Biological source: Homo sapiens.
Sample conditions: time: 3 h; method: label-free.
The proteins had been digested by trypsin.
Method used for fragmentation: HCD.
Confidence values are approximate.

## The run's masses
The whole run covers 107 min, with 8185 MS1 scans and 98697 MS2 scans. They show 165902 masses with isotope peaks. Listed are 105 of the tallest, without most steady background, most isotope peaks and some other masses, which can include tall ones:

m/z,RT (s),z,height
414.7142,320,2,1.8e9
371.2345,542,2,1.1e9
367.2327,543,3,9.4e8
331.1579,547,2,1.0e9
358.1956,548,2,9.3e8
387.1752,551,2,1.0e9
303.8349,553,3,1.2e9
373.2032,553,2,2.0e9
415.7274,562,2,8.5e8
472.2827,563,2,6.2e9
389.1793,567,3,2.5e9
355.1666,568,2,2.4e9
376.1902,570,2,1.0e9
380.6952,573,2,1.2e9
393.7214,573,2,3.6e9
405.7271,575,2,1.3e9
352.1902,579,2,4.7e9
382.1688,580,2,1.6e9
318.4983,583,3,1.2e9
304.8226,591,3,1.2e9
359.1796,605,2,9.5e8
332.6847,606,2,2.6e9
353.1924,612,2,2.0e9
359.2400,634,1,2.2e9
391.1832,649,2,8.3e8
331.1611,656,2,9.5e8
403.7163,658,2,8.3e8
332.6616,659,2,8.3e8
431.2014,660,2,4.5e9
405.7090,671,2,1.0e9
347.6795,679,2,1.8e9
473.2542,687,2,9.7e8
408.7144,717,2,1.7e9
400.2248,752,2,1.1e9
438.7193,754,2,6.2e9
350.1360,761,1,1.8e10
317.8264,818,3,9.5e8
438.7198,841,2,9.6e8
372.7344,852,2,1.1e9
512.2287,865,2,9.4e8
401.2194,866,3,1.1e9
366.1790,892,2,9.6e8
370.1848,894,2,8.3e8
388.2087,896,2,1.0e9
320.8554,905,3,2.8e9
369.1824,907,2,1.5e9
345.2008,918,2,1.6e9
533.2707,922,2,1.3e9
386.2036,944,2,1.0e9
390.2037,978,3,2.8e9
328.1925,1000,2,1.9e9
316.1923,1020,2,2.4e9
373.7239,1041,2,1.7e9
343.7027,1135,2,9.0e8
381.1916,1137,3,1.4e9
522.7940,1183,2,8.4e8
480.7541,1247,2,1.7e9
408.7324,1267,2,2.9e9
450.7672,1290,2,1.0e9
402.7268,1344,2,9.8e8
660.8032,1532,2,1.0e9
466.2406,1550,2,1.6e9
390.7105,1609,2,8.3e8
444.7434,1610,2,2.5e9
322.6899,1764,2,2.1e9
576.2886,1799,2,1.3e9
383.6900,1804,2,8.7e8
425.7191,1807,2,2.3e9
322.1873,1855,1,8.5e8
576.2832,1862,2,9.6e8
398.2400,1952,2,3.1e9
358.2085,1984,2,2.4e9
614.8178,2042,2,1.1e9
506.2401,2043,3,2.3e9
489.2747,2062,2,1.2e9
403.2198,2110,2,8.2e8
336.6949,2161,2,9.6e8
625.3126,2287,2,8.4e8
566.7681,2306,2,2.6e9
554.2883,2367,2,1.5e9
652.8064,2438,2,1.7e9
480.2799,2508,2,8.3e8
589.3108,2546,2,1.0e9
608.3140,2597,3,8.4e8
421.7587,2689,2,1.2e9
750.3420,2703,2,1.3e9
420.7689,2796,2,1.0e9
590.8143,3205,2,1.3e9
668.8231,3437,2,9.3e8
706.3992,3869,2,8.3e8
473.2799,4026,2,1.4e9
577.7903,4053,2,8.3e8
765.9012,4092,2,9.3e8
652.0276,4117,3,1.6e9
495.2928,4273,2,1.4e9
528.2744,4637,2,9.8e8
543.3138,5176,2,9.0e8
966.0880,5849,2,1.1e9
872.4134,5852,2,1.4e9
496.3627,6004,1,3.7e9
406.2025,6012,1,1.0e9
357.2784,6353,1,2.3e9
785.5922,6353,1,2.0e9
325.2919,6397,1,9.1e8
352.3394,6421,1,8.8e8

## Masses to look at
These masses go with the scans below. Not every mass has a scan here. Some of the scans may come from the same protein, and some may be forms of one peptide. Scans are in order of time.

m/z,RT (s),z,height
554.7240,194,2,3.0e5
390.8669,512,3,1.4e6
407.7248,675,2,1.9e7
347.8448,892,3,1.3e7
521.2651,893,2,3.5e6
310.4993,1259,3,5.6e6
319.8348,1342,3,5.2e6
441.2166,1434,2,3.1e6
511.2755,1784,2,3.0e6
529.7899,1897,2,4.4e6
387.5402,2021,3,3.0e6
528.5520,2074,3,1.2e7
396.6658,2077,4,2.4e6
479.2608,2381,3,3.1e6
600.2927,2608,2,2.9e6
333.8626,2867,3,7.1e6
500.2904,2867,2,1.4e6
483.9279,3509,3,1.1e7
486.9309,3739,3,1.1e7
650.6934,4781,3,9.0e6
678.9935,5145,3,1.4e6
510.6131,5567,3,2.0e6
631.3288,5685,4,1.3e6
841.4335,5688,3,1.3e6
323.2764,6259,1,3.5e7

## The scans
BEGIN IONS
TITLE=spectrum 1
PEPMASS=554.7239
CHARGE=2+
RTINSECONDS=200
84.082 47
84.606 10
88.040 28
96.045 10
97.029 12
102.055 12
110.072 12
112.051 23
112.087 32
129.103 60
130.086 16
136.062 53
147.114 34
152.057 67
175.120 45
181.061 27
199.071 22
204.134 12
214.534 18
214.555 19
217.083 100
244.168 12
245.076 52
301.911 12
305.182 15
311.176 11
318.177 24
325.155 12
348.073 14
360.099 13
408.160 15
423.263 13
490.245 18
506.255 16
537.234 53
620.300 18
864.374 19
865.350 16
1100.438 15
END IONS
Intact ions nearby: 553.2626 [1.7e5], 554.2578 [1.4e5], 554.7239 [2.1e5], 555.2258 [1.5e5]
Sequences that fit: {"DEDENSTGNK": 0.99}
Source protein: SWI/SNF complex subunit SMARCC2 (SMARCC2, Q8TAQ2)
What each peak is:
| m/z | ion |
|---|---|
| 147.114 | y1 |
| 318.177 | y3 |
| 506.255 | y5 |
| 620.300 | y6 |
| 864.374 | y8 |
| 245.076 | b2 |
| 360.099 | b3 |
| 129.103 | y1-18 |
| 130.086 | y1-17 |
| 88.040 | a1 |
| 217.083 | a2 |
| 84.082 | imm(K-17) |
| 102.055 | imm(E) |

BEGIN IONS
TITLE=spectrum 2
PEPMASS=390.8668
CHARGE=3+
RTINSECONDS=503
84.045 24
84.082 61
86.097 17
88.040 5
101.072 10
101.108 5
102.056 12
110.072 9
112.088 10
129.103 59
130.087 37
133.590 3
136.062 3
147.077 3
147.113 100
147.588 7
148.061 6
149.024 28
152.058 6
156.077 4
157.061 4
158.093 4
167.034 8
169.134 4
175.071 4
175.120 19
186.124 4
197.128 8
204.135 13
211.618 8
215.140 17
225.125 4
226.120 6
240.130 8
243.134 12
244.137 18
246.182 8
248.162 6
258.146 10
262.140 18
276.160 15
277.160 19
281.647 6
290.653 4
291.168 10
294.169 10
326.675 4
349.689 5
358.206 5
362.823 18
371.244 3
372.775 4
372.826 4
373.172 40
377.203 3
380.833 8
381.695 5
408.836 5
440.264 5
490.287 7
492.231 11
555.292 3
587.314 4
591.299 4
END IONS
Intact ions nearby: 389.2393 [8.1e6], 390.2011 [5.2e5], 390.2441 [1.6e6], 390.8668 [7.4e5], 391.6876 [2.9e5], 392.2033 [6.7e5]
Sequences that fit: {"RHQGTVTEDK": 0.99}
Source protein: SWI/SNF complex subunit SMARCC2 (SMARCC2, Q8TAQ2)
What each peak is:
| m/z | ion |
|---|---|
| 147.113 | y1 |
| 262.140 | y2 |
| 492.231 | y4 |
| 591.299 | y5 |
| 294.169 | b2 |
| 147.588 | b2(2+) |
| 211.618 | b3(2+) |
| 240.130 | b4(2+) |
| 290.653 | b5(2+) |
| 129.103 | y1-18 |
| 130.087 | y1-17 |
| 373.172 | y3-18 |
| 276.160 | b2-18 |
| 281.647 | b5-18(2+) |
| 258.146 | int GTV |
| 84.045 | imm(E-18) |
| 84.082 | imm(K-17) |
| 88.040 | imm(D) |
| 101.072 | imm(Q) |
| 101.108 | imm(K) |
| 102.056 | imm(E) |
| 110.072 | imm(H) |
| 112.088 | imm(R-17) |

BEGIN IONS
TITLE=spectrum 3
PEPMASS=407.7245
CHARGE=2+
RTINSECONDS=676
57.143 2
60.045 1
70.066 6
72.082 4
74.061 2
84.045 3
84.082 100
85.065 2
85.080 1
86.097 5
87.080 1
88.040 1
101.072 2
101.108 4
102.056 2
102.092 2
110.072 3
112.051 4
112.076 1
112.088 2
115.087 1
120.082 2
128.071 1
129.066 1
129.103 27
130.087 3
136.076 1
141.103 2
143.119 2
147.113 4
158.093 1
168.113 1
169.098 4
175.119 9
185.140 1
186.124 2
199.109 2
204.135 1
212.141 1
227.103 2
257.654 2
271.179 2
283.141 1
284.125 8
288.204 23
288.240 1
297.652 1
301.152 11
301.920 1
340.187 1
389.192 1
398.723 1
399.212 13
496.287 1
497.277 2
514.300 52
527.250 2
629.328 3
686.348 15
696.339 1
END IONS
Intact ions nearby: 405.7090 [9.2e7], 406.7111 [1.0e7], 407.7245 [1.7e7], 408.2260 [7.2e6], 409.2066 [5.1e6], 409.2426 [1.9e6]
Sequences that fit: {"KGDPELR": 0.99}
Source protein: N-acylglucosamine 2-epimerase (RENBP, P51606)
What each peak is:
| m/z | ion |
|---|---|
| 175.119 | y1 |
| 288.204 | y2 |
| 514.300 | y4 |
| 257.654 | y4(2+) |
| 629.328 | y5 |
| 686.348 | y6 |
| 186.124 | b2 |
| 301.152 | b3 |
| 527.250 | b5 |
| 158.093 | y1-17 |
| 271.179 | y2-17 |
| 496.287 | y4-18 |
| 497.277 | y4-17 |
| 168.113 | b2-18 |
| 169.098 | b2-17 |
| 283.141 | b3-18 |
| 284.125 | b3-17 |
| 101.108 | a1 |
| 398.723 | parent-18(2+) |
| 399.212 | parent-17(2+) |
| 199.109 | int PE-28 |
| 227.103 | int PE |
| 340.187 | int PEL |
| 70.066 | imm(P) |
| 84.045 | imm(E-18) |
| 84.082 | imm(K-17) |
| 86.097 | imm(L/I) |
| 88.040 | imm(D) |
| 102.056 | imm(E) |
| 112.088 | imm(R-17) |

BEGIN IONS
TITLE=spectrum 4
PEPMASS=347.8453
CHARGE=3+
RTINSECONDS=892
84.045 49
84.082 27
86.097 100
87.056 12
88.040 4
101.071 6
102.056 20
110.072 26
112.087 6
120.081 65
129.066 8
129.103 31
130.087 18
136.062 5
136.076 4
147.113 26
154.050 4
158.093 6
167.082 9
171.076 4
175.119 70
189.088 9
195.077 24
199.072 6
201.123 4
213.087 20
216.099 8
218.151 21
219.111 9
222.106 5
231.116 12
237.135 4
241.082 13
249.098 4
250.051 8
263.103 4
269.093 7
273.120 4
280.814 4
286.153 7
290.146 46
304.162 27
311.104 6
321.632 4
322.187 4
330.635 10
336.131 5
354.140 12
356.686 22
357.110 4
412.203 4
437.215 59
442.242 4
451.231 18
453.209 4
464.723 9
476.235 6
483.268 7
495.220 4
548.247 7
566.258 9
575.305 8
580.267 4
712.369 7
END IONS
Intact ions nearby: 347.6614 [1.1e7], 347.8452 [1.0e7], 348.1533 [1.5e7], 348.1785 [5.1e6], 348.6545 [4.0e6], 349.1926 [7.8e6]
Sequences that fit: {"ISEHVEEAK": 0.99}
Source protein: Syntaxin-3 (STX3, Q13277)
What each peak is:
| m/z | ion |
|---|---|
| 147.113 | y1 |
| 218.151 | y2 |
| 476.235 | y4 |
| 575.305 | y5 |
| 712.369 | y6 |
| 356.686 | y6(2+) |
| 464.723 | y8(2+) |
| 201.123 | b2 |
| 129.103 | y1-18 |
| 130.087 | y1-17 |
| 412.203 | y7-18(2+) |
| 336.131 | int SEH-18 |
| 354.140 | int SEH |
| 453.209 | int SEHV |
| 495.220 | int EHVE |
| 84.045 | imm(E-18) |
| 84.082 | imm(K-17) |
| 86.097 | imm(L/I) |
| 102.056 | imm(E) |
| 110.072 | imm(H) |

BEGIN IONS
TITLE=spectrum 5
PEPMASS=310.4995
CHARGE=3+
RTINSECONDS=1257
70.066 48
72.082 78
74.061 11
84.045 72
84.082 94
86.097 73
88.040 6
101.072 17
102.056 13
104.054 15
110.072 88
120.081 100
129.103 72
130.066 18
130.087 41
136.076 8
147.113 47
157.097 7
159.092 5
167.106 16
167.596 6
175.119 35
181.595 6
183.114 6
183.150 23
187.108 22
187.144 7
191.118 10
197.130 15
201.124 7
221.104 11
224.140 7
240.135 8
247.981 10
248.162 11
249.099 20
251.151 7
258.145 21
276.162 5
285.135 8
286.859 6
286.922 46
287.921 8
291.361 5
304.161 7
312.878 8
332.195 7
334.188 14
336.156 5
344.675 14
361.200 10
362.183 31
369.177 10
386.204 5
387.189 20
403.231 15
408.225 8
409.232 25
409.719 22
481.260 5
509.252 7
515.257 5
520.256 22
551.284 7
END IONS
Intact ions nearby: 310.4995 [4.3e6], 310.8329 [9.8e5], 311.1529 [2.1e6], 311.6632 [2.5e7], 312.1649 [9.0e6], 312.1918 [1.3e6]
Sequences that fit: {"QLHFQEK": 0.95}
Source protein: SEC23-interacting protein (SEC23IP, Q9Y6Y8)
What each peak is:
| m/z | ion |
|---|---|
| 147.113 | y1 |
| 74.061 | y1(2+) |
| 551.284 | y4 |
| 344.675 | y5(2+) |
| 129.103 | y1-18 |
| 130.087 | y1-17 |
| 258.145 | y2-18 |
| 130.066 | y2-17(2+) |
| 386.204 | y3-18 |
| 387.189 | y3-17 |
| 336.156 | y5-17(2+) |
| 224.140 | b2-18 |
| 361.200 | b3-18 |
| 362.183 | b3-17 |
| 181.595 | b3-17(2+) |
| 509.252 | b4-17 |
| 101.072 | a1 |
| 84.045 | imm(E-18) |
| 84.082 | imm(K-17) |
| 86.097 | imm(L/I) |
| 102.056 | imm(E) |
| 110.072 | imm(H) |
| 120.081 | imm(F) |

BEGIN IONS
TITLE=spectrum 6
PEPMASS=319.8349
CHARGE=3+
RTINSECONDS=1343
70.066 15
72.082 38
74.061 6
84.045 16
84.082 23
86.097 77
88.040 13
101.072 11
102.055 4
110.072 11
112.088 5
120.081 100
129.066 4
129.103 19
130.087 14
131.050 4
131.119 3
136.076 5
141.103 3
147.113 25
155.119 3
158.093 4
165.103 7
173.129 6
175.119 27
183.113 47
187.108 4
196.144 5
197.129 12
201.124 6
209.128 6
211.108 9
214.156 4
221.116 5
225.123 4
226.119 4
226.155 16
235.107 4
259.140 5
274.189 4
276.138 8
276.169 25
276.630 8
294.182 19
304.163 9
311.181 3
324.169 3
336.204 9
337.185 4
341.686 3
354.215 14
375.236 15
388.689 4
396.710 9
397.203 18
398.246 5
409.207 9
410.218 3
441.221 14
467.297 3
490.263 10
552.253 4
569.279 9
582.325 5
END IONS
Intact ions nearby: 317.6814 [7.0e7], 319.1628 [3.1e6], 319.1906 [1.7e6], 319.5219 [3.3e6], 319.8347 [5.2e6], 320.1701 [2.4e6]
Sequences that fit: {"FQLQHER": 0.98}
Source protein: Mitochondrial thiamine pyrophosphate carrier (SLC25A19, Q9HC21)
What each peak is:
| m/z | ion |
|---|---|
| 175.119 | y1 |
| 304.163 | y2 |
| 441.221 | y3 |
| 221.116 | y3(2+) |
| 569.279 | y4 |
| 341.686 | y5(2+) |
| 276.138 | b2 |
| 158.093 | y1-17 |
| 552.253 | y4-17 |
| 276.630 | y4-17(2+) |
| 396.710 | y6-18(2+) |
| 397.203 | y6-17(2+) |
| 84.045 | imm(E-18) |
| 86.097 | imm(L/I) |
| 101.072 | imm(Q) |
| 102.055 | imm(E) |
| 110.072 | imm(H) |
| 112.088 | imm(R-17) |
| 120.081 | imm(F) |
Likely interfering peptide: KPQLDVTR, charge 3, m/z 319.52; its peaks: b2 226.155, y2 276.169, b3 354.215, y3 375.236, b4 467.297, y4 490.263, b5 582.325

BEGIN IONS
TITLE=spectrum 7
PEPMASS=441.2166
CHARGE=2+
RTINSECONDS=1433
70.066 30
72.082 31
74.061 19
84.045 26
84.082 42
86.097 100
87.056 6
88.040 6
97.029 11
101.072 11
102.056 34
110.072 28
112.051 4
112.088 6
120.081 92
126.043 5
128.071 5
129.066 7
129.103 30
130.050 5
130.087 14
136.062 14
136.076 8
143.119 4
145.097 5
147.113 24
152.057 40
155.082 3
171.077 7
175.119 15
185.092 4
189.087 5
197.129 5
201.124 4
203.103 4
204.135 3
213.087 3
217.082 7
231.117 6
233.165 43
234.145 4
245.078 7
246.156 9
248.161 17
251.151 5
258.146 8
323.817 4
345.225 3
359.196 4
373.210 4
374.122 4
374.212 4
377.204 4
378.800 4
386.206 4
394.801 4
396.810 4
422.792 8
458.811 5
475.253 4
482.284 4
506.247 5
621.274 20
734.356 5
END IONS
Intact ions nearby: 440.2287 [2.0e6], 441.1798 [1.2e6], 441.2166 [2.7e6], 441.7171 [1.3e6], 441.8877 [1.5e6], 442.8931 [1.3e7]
Sequences that fit: {"FIDEETK": 0.99}
Source protein: SKA complex subunit 1 (SKA1, Q96BD8)
What each peak is:
| m/z | ion |
|---|---|
| 147.113 | y1 |
| 248.161 | y2 |
| 377.204 | y3 |
| 506.247 | y4 |
| 621.274 | y5 |
| 734.356 | y6 |
| 129.103 | y1-18 |
| 130.087 | y1-17 |
| 359.196 | y3-18 |
| 233.165 | a2 |
| 374.122 | int DEE |
| 74.061 | imm(T) |
| 84.045 | imm(E-18) |
| 84.082 | imm(K-17) |
| 86.097 | imm(L/I) |
| 88.040 | imm(D) |
| 102.056 | imm(E) |
| 120.081 | imm(F) |

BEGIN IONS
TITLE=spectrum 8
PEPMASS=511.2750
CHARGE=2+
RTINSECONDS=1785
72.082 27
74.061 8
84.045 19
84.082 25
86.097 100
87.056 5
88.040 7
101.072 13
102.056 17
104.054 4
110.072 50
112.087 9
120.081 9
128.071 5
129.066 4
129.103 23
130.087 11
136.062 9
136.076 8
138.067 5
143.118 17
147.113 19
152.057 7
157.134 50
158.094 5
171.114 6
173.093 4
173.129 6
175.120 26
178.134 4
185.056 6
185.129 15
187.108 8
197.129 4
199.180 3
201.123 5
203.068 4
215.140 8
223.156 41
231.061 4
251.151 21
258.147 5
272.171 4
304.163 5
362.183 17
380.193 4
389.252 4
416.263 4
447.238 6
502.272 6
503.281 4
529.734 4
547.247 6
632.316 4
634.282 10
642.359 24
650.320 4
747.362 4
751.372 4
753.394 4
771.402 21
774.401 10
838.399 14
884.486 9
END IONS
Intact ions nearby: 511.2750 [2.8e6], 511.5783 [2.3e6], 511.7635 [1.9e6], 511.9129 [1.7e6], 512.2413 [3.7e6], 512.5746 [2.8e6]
Sequences that fit: {"HIEPELAGR": 0.99}
Source protein: Vacuolar fusion protein CCZ1 homolog (CCZ1, P86791)
What each peak is:
| m/z | ion |
|---|---|
| 175.120 | y1 |
| 416.263 | y4 |
| 642.359 | y6 |
| 771.402 | y7 |
| 884.486 | y8 |
| 251.151 | b2 |
| 380.193 | b3 |
| 158.094 | y1-17 |
| 753.394 | y7-18 |
| 362.183 | b3-18 |
| 223.156 | a2 |
| 502.272 | parent-18(2+) |
| 101.072 | int AG-28 |
| 129.066 | int AG |
| 157.134 | int LA-28 |
| 185.129 | int LA |
| 84.045 | imm(E-18) |
| 86.097 | imm(L/I) |
| 102.056 | imm(E) |
| 110.072 | imm(H) |
| 112.087 | imm(R-17) |

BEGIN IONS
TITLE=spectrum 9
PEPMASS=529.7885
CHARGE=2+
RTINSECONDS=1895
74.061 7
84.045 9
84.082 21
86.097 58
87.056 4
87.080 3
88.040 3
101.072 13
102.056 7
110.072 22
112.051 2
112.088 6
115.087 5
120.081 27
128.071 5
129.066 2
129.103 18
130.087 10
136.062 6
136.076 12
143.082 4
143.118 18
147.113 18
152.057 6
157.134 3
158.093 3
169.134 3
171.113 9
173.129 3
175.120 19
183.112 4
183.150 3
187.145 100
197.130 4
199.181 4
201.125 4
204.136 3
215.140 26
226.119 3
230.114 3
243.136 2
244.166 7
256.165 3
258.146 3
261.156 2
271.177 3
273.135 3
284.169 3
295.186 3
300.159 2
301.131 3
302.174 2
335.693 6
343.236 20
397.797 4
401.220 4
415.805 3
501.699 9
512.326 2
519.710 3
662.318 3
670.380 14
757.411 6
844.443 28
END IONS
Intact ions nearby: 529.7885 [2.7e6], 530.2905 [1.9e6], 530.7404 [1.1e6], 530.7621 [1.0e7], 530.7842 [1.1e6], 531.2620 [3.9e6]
Sequences that fit: {"TLSSPTEPVK": 0.99}
Source protein: Proteasome subunit beta type-10 (PSMB10, P40306)
What each peak is:
| m/z | ion |
|---|---|
| 147.113 | y1 |
| 343.236 | y3 |
| 670.380 | y6 |
| 335.693 | y6(2+) |
| 757.411 | y7 |
| 844.443 | y8 |
| 215.140 | b2 |
| 302.174 | b3 |
| 129.103 | y1-18 |
| 130.087 | y1-17 |
| 197.130 | b2-18 |
| 74.061 | a1 |
| 187.145 | a2 |
| 173.129 | int LS-28 |
| 183.112 | int LS-18 |
| 201.125 | int LS |
| 84.045 | imm(E-18) |
| 84.082 | imm(K-17) |
| 86.097 | imm(L/I) |
| 102.056 | imm(E) |

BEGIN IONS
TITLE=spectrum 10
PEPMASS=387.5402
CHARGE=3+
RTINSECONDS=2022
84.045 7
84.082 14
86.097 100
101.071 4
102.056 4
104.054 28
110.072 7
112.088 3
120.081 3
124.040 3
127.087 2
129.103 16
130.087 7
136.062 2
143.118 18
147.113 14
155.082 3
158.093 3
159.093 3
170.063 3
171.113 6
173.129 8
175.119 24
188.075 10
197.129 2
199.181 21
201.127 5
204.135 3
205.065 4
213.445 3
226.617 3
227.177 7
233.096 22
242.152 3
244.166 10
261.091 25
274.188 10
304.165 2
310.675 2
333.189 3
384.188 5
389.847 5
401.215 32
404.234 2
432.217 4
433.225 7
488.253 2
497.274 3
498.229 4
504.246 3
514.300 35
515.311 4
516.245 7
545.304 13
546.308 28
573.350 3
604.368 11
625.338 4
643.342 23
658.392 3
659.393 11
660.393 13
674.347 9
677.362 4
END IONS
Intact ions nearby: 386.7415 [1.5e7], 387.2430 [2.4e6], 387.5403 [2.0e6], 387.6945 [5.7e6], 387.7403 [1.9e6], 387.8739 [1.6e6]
Sequences that fit: {"ERETLQAWK": 0.95}
Source protein: N-acylglucosamine 2-epimerase (RENBP, P51606)
What each peak is:
| m/z | ion |
|---|---|
| 147.113 | y1 |
| 333.189 | y2 |
| 404.234 | y3 |
| 516.245 | b4 |
| 129.103 | y1-18 |
| 130.087 | y1-17 |
| 498.229 | b4-18 |
| 102.056 | a1 |
| 84.045 | imm(E-18) |
| 84.082 | imm(K-17) |
| 86.097 | imm(L/I) |
| 101.071 | imm(Q) |
| 112.088 | imm(R-17) |
| 159.093 | imm(W) |

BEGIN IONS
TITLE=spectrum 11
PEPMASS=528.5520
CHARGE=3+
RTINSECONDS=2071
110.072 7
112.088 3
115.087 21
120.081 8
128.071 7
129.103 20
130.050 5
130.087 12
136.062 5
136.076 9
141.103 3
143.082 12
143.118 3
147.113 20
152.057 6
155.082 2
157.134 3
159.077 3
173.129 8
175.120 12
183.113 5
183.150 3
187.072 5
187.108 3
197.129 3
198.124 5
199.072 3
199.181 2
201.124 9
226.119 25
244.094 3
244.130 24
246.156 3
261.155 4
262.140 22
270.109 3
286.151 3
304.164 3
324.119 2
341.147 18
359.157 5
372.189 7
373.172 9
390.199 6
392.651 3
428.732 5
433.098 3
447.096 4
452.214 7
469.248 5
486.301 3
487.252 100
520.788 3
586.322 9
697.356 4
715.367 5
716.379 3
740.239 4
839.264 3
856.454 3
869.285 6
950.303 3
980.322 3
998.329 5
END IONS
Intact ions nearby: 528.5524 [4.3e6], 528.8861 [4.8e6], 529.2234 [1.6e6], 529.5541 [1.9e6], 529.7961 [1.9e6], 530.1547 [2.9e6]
Sequences that fit: {"AALSASEGEEVPQDK, carrying an iron(III) ion in place of three protons (+52.911 Da) at an undetermined site": 0.90}
Source protein: Apoptosis-inducing factor 1, mitochondrial (AIFM1, O95831)
What each peak is:
| m/z | ion |
|---|---|
| 147.113 | y1 |
| 262.140 | y2 |
| 390.199 | y3 |
| 487.252 | y4 |
| 244.130 | y4(2+) |
| 586.322 | y5 |
| 715.367 | y6 |
| 143.082 | b2 |
| 740.239 | b8 |
| 869.285 | b9 |
| 998.329 | b10 |
| 129.103 | y1-18 |
| 130.087 | y1-17 |
| 372.189 | y3-18 |
| 373.172 | y3-17 |
| 697.356 | y6-18 |
| 980.322 | b10-18 |
| 115.087 | a2 |
| 159.077 | int SA |
| 173.129 | int LS-28 |
| 183.113 | int LS-18 |
| 187.072 | int GE |
| 197.129 | int VP |
| 198.124 | int PQ-28 |
| 201.124 | int LS |
| 226.119 | int PQ |
| 244.094 | int QD |
| 341.147 | int PQD |

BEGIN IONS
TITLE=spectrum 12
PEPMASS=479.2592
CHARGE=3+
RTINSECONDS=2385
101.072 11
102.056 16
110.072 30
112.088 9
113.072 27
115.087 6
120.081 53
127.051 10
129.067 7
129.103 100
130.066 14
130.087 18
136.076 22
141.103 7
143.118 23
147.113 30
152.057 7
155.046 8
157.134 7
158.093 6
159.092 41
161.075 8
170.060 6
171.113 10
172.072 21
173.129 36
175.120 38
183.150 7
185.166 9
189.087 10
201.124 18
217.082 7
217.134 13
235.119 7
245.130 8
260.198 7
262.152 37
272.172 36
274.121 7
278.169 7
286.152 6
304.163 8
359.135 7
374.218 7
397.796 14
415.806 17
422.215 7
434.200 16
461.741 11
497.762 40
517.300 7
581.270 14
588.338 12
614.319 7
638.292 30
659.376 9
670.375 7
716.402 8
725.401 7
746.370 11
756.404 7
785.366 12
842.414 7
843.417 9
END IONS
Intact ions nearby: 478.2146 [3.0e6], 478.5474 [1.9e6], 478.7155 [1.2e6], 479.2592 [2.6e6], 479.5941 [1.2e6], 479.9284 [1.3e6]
Sequences that fit: no peptide assigned

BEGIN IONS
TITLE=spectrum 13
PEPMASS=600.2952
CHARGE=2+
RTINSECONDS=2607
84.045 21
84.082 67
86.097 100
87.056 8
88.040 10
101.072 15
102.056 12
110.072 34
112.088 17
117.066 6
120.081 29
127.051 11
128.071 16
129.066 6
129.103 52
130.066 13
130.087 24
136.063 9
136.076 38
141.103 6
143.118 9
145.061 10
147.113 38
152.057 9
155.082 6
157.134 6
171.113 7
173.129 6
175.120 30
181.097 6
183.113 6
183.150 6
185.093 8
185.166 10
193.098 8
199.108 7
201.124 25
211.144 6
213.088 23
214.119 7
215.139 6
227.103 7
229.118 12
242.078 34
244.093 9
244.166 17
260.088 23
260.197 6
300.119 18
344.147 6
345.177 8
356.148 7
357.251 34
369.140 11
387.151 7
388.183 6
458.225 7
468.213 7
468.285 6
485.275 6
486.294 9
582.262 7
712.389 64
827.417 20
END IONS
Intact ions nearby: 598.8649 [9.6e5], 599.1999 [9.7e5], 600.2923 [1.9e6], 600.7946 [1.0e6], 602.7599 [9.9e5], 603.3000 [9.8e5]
Sequences that fit: {"GSDLDPEEPIK": 0.99}
Source protein: SKA complex subunit 1 (SKA1, Q96BD8)
What each peak is:
| m/z | ion |
|---|---|
| 147.113 | y1 |
| 260.197 | y2 |
| 357.251 | y3 |
| 486.294 | y4 |
| 712.389 | y6 |
| 827.417 | y7 |
| 145.061 | b2 |
| 260.088 | b3 |
| 129.103 | y1-18 |
| 130.087 | y1-17 |
| 468.285 | y4-18 |
| 127.051 | b2-18 |
| 242.078 | b3-18 |
| 117.066 | a2 |
| 344.147 | int DLD |
| 356.148 | int PEE |
| 84.045 | imm(E-18) |
| 84.082 | imm(K-17) |
| 86.097 | imm(L/I) |
| 88.040 | imm(D) |
| 102.056 | imm(E) |

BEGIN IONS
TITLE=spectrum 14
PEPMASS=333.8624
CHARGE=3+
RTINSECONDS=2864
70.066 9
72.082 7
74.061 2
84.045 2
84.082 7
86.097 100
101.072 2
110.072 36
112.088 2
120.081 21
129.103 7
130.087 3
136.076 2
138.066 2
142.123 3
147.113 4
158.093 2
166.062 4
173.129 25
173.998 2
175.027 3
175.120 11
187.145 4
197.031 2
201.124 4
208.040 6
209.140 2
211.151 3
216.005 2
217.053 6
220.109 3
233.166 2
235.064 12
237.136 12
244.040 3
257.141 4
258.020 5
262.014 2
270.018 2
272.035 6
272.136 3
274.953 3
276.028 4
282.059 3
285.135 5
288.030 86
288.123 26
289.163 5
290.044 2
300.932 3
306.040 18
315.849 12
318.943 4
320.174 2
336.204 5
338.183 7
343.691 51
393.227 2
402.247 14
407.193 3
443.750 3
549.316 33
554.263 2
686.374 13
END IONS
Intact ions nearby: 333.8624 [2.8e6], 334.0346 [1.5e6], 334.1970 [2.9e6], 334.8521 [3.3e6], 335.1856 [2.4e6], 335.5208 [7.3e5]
Sequences that fit: {"ITVHFINR": 0.99}
Source protein: Adrenodoxin, mitochondrial (FDX1, P10109)
What each peak is:
| m/z | ion |
|---|---|
| 175.120 | y1 |
| 289.163 | y2 |
| 402.247 | y3 |
| 549.316 | y4 |
| 686.374 | y5 |
| 343.691 | y5(2+) |
| 393.227 | y6(2+) |
| 443.750 | y7(2+) |
| 158.093 | y1-17 |
| 272.136 | y2-17 |
| 187.145 | a2 |
| 173.129 | int TV-28 |
| 201.124 | int TV |
| 209.140 | int VH-28 |
| 237.136 | int VH |
| 257.141 | int HF-28 |
| 285.135 | int HF |
| 320.174 | int TVH-18 |
| 338.183 | int TVH |
| 72.082 | imm(V) |
| 74.061 | imm(T) |
| 86.097 | imm(L/I) |
| 110.072 | imm(H) |
| 112.088 | imm(R-17) |
| 120.081 | imm(F) |

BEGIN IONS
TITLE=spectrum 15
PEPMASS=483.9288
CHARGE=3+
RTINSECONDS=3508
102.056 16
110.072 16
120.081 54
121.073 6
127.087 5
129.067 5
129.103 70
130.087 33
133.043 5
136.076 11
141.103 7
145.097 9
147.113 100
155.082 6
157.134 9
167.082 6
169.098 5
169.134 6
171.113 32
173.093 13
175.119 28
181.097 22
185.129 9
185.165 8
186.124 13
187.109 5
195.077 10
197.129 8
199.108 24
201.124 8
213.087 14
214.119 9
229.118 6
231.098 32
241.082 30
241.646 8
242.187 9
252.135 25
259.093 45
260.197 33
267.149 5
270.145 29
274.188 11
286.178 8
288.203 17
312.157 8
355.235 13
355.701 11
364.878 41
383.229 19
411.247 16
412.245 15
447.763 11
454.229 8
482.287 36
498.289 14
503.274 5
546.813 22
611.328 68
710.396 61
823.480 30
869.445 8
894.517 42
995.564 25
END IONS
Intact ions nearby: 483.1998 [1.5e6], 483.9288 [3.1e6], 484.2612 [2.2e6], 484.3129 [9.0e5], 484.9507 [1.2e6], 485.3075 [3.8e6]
Sequences that fit: {"EEVPTALVEAHVR": 0.99}
Source protein: SWI/SNF complex subunit SMARCC2 (SMARCC2, Q8TAQ2)
What each peak is:
| m/z | ion |
|---|---|
| 175.119 | y1 |
| 274.188 | y2 |
| 411.247 | y3 |
| 482.287 | y4 |
| 241.646 | y4(2+) |
| 611.328 | y5 |
| 710.396 | y6 |
| 355.701 | y6(2+) |
| 823.480 | y7 |
| 412.245 | y7(2+) |
| 894.517 | y8 |
| 447.763 | y8(2+) |
| 995.564 | y9 |
| 498.289 | y9(2+) |
| 546.813 | y10(2+) |
| 364.878 | y10(3+) |
| 259.093 | b2 |
| 241.082 | b2-18 |
| 102.056 | a1 |
| 231.098 | a2 |
| 145.097 | int TA-28 |
| 155.082 | int TA-18 |
| 157.134 | int AL-28 |
| 169.134 | int VP-28 |
| 171.113 | int PT-28 |
| 173.093 | int TA |
| 181.097 | int PT-18 |
| 185.129 | int AL |
| 197.129 | int VP |
| 199.108 | int PT |
| 201.124 | int EV-28 |
| 229.118 | int EV |
| 252.135 | int PTA-18 |
| 270.145 | int PTA |
| 286.178 | int TAL |
| 383.229 | int PTAL |
| 110.072 | imm(H) |

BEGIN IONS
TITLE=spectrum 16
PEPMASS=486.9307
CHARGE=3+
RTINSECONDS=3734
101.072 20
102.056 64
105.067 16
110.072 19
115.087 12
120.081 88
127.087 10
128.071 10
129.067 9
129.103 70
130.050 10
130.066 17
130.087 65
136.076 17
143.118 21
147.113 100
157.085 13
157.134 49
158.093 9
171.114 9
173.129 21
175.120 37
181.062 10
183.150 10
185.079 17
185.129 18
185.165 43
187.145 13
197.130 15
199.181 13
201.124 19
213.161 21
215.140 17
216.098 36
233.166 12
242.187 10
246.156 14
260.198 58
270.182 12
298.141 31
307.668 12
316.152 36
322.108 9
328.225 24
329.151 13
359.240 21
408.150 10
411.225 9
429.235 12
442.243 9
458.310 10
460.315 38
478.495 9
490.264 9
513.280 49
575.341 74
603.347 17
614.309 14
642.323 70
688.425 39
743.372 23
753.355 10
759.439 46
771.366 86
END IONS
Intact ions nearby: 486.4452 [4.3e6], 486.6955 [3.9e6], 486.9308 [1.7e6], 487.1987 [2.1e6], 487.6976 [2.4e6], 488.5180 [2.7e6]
Sequences that fit: {"AIRGDEELDSLIK": 0.99}
Source protein: Histone H2A.Z (H2AZ1, P0C0S5) (or a close relative)
What each peak is:
| m/z | ion |
|---|---|
| 147.113 | y1 |
| 260.198 | y2 |
| 187.145 | y3(2+) |
| 460.315 | y4 |
| 575.341 | y5 |
| 688.425 | y6 |
| 185.129 | b2 |
| 513.280 | b5 |
| 642.323 | b6 |
| 771.366 | b7 |
| 129.103 | y1-18 |
| 130.087 | y1-17 |
| 242.187 | y2-18 |
| 753.355 | b7-18 |
| 157.134 | a2 |
| 743.372 | a7 |
| 298.141 | int LDS-18 |
| 316.152 | int LDS |
| 429.235 | int LDSL |
| 442.243 | int IRGD |
| 102.056 | imm(E) |

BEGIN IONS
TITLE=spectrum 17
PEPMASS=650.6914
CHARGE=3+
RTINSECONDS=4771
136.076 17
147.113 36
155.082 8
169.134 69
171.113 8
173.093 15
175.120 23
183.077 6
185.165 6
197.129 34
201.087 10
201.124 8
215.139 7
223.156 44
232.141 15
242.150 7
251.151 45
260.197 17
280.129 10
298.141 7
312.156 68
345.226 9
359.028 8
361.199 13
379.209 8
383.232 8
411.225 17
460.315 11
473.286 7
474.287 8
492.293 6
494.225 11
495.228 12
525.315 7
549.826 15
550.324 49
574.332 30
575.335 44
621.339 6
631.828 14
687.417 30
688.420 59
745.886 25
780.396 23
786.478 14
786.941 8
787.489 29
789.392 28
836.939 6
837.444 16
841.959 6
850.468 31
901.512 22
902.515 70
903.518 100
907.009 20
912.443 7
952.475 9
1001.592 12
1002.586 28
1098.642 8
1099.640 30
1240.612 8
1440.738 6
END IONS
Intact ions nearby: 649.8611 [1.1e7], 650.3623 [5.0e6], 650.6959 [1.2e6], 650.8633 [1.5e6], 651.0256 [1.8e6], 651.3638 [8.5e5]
Against scan 16, the neutral mass is about 491.28 Da heavier. Shared peaks include scan 16's y1, y2, y4, y5 and y6.
Sequences that fit: {"HLQLAIRGDEELDSLIK": 0.99}
Source protein: Histone H2A.Z (H2AZ1, P0C0S5) (or a close relative)
What each peak is:
| m/z | ion |
|---|---|
| 147.113 | y1 |
| 260.197 | y2 |
| 460.315 | y4 |
| 575.335 | y5 |
| 688.420 | y6 |
| 850.468 | y15(2+) |
| 907.009 | y16(2+) |
| 251.151 | b2 |
| 379.209 | b3 |
| 492.293 | b4 |
| 631.828 | b11(2+) |
| 745.886 | b13(2+) |
| 789.392 | b14(2+) |
| 841.959 | y15-17(2+) |
| 361.199 | b3-18 |
| 474.287 | b4-18 |
| 780.396 | b14-18(2+) |
| 836.939 | b15-18(2+) |
| 223.156 | a2 |
Likely interfering peptide: EAPVDVLTQIGR, charge 2, m/z 649.36; its peaks: y1 175.120, b2 201.087, y2 232.141, b3 298.141, y3 345.226, y4 473.286, y5 574.332, y6 687.417, y8 901.512

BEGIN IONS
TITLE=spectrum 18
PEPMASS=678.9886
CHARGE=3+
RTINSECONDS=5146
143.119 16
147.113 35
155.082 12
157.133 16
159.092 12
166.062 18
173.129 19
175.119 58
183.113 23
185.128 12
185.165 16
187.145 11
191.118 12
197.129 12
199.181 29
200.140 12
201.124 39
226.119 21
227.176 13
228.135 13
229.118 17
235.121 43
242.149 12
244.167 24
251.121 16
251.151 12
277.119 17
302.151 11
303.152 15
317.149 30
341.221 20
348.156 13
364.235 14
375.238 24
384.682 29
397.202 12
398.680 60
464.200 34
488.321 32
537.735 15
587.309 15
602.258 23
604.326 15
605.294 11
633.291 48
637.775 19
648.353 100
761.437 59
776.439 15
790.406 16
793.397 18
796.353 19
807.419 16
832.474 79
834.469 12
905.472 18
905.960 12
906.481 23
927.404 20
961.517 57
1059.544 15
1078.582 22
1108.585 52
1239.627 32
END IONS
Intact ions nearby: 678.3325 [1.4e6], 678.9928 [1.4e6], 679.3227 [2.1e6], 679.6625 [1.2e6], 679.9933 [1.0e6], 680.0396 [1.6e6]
Sequences that fit: {"PHFNHYMFEAIC[Carbamidomethyl]LSIR": 0.90}
Source protein: Exportin-2 (CSE1L, P55060)
What each peak is:
| m/z | ion |
|---|---|
| 175.119 | y1 |
| 375.238 | y3 |
| 488.321 | y4 |
| 648.353 | y5 |
| 761.437 | y6 |
| 832.474 | y7 |
| 961.517 | y8 |
| 1108.585 | y9 |
| 1239.627 | y10 |
| 235.121 | b2 |
| 633.291 | b5 |
| 317.149 | b5(2+) |
| 796.353 | b6 |
| 398.680 | b6(2+) |
| 927.404 | b7 |
| 464.200 | b7(2+) |
| 537.735 | b8(2+) |
| 602.258 | b9(2+) |
| 637.775 | b10(2+) |
| 605.294 | a5 |
| 157.133 | int AI-28 |
| 173.129 | int LS-28 |
| 183.113 | int LS-18 |
| 185.128 | int AI |
| 201.124 | int LS |
| 277.119 | int FE |
| 348.156 | int FEA |

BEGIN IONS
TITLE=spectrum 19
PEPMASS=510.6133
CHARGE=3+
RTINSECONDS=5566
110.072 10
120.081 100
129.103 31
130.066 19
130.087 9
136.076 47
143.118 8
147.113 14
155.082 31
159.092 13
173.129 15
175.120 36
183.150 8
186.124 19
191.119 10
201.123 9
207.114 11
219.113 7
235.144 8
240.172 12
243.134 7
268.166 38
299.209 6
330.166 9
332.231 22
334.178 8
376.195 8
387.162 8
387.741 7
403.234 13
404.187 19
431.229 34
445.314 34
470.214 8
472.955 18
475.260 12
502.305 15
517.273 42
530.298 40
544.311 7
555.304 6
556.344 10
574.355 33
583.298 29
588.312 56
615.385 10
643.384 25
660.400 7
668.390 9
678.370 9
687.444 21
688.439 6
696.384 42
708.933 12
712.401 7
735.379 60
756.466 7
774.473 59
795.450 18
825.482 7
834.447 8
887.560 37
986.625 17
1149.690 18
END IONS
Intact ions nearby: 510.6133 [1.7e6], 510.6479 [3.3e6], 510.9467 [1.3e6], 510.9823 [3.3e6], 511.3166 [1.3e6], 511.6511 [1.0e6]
Sequences that fit: {"AGHGFLLVFAINDR": 0.99}
Source protein: Ras-related protein R-Ras (RRAS, P10301)
What each peak is:
| m/z | ion |
|---|---|
| 175.120 | y1 |
| 404.187 | y3 |
| 517.273 | y4 |
| 588.312 | y5 |
| 735.379 | y6 |
| 834.447 | y7 |
| 470.214 | b5 |
| 583.298 | b6 |
| 696.384 | b7 |
| 795.450 | b8 |
| 387.162 | y3-17 |
| 555.304 | a6 |
| 668.390 | a7 |
| 110.072 | imm(H) |
| 120.081 | imm(F) |

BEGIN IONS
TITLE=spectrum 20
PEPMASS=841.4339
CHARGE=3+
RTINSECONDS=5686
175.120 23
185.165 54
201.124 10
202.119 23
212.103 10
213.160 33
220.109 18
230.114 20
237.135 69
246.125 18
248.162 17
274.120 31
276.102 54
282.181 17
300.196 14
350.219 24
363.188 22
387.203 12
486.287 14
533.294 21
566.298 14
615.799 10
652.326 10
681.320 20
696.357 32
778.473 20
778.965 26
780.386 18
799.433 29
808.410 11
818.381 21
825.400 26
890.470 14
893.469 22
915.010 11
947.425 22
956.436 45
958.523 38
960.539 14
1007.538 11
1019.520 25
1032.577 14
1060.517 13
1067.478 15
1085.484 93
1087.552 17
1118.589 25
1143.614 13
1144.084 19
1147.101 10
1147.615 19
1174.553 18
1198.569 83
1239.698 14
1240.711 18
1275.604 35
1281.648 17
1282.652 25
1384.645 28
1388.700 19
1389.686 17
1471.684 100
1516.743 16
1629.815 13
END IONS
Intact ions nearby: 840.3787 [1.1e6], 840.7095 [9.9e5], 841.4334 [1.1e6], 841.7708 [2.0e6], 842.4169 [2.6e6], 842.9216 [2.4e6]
Sequences that fit: {"VHLC[Carbamidomethyl]AAQLLQLTNLEHDVYER": 0.99}
Source protein: Histone deacetylase complex subunit SAP130 (SAP130, Q9H0E3)
What each peak is:
| m/z | ion |
|---|---|
| 175.120 | y1 |
| 566.298 | y4 |
| 681.320 | y5 |
| 818.381 | y6 |
| 947.425 | y7 |
| 1060.517 | y8 |
| 1174.553 | y9 |
| 1275.604 | y10 |
| 1516.743 | y12 |
| 1629.815 | y13 |
| 808.410 | y20(3+) |
| 237.135 | b2 |
| 350.219 | b3 |
| 652.326 | b6 |
| 780.386 | b7 |
| 893.469 | b8 |
Likely interfering peptide: IVSWLEMEYGLSEK, charge 2, m/z 842.42; its peaks: b2 213.160, y3 363.188, y5 533.294, y6 696.357, y7 825.400, y8 956.436, y9 1085.484, y10 1198.569, y11 1384.645, y12 1471.684

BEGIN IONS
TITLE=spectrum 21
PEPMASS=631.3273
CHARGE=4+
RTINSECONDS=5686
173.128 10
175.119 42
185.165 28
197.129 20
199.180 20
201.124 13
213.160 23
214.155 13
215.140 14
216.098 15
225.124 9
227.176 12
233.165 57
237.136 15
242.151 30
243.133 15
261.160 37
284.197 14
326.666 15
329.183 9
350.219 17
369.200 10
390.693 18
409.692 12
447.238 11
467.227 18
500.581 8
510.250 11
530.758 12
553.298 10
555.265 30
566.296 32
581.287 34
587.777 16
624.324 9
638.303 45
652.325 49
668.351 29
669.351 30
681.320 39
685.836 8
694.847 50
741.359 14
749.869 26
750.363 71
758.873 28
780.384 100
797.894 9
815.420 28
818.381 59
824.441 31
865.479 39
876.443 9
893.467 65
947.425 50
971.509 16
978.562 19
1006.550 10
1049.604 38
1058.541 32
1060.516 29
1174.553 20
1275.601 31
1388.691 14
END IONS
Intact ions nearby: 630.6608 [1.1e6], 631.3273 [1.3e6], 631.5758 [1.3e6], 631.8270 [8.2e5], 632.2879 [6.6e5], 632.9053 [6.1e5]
Same neutral mass as scan 20, at another charge and at about the same time. Recurring here: scan 20's y1, y4, y5, y6, y7, y8, y9 and y10.
Sequences that fit: {"VHLC[Carbamidomethyl]AAQLLQLTNLEHDVYER": 0.99}
Source protein: Histone deacetylase complex subunit SAP130 (SAP130, Q9H0E3)
What each peak is:
| m/z | ion |
|---|---|
| 175.119 | y1 |
| 467.227 | y3 |
| 566.296 | y4 |
| 681.320 | y5 |
| 818.381 | y6 |
| 409.692 | y6(2+) |
| 947.425 | y7 |
| 1060.516 | y8 |
| 530.758 | y8(2+) |
| 1174.553 | y9 |
| 587.777 | y9(2+) |
| 1275.601 | y10 |
| 638.303 | y10(2+) |
| 1388.691 | y11 |
| 694.847 | y11(2+) |
| 758.873 | y12(2+) |
| 815.420 | y13(2+) |
| 624.324 | y15(3+) |
| 971.509 | y16(2+) |
| 237.136 | b2 |
| 350.219 | b3 |
| 510.250 | b4 |
| 581.287 | b5 |
| 652.325 | b6 |
| 326.666 | b6(2+) |
| 780.384 | b7 |
| 390.693 | b7(2+) |
| 893.467 | b8 |
| 447.238 | b8(2+) |
| 1006.550 | b9 |
| 685.836 | y11-18(2+) |
| 749.869 | y12-18(2+) |
| 750.363 | y12-17(2+) |
| 876.443 | b8-17 |
| 865.479 | a8 |
| 978.562 | a9 |
| 197.129 | int LT-18 |
| 199.180 | int LL-28 |
| 214.155 | int QL-28 |
| 215.140 | int LT |
| 216.098 | int TN |
| 225.124 | int LE-18 |
| 227.176 | int LL |
| 242.151 | int QL |
| 243.133 | int LE |
| 329.183 | int LTN |

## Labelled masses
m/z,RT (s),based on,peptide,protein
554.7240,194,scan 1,DEDENSTGNK,SMARCC2
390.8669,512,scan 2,RHQGTVTEDK,SMARCC2
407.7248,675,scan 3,KGDPELR,RENBP
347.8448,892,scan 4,ISEHVEEAK,STX3
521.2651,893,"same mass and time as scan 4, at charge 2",ISEHVEEAK,STX3
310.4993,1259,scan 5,QLHFQEK,SEC23IP
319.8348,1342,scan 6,FQLQHER,SLC25A19
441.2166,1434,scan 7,FIDEETK,SKA1
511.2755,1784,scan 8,HIEPELAGR,CCZ1
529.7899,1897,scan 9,TLSSPTEPVK,PSMB10
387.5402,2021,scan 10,ERETLQAWK,RENBP
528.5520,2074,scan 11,AALSASEGEEVPQDK with an iron(III) ion in place of three protons (+52.911 Da) (unlocalised),AIFM1
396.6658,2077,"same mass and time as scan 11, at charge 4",AALSASEGEEVPQDK with an iron(III) ion in place of three protons (+52.911 Da); the site is not settled,AIFM1
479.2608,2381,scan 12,no label,-
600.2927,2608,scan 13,GSDLDPEEPIK,SKA1
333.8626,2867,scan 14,ITVHFINR,FDX1
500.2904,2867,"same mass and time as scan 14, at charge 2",ITVHFINR,FDX1
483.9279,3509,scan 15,EEVPTALVEAHVR,SMARCC2
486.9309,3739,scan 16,AIRGDEELDSLIK,H2AZ1 (or a close relative)
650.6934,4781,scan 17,HLQLAIRGDEELDSLIK,H2AZ1 (or a close relative)
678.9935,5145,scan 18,PHFNHYMFEAIC[Carbamidomethyl]LSIR,CSE1L
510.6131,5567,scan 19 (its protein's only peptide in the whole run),AGHGFLLVFAINDR,RRAS (rests on one peptide)
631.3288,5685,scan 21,VHLC[Carbamidomethyl]AAQLLQLTNLEHDVYER,SAP130
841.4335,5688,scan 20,VHLC[Carbamidomethyl]AAQLLQLTNLEHDVYER,SAP130
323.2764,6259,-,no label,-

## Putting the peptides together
- Scans 1, 2 and 15: 3 peptides of SWI/SNF complex subunit SMARCC2 (SMARCC2, Q8TAQ2). These scans cover residues 162-171, 394-403 and 705-717 of its 1214 residues.
- Scans 3 and 10: 2 peptides of N-acylglucosamine 2-epimerase (RENBP, P51606). These scans cover residues 14-22 and 273-279 of its 427 residues.
- Scans 7 and 13: 2 peptides of SKA complex subunit 1 (SKA1, Q96BD8). These scans cover residues 107-117 and 197-203 of its 255 residues.
- Scans 16 and 17: 2 peptides of Histone H2A.Z (H2AZ1, P0C0S5). These scans cover residues 86-102 of its 128 residues. Each could also come from a close relative.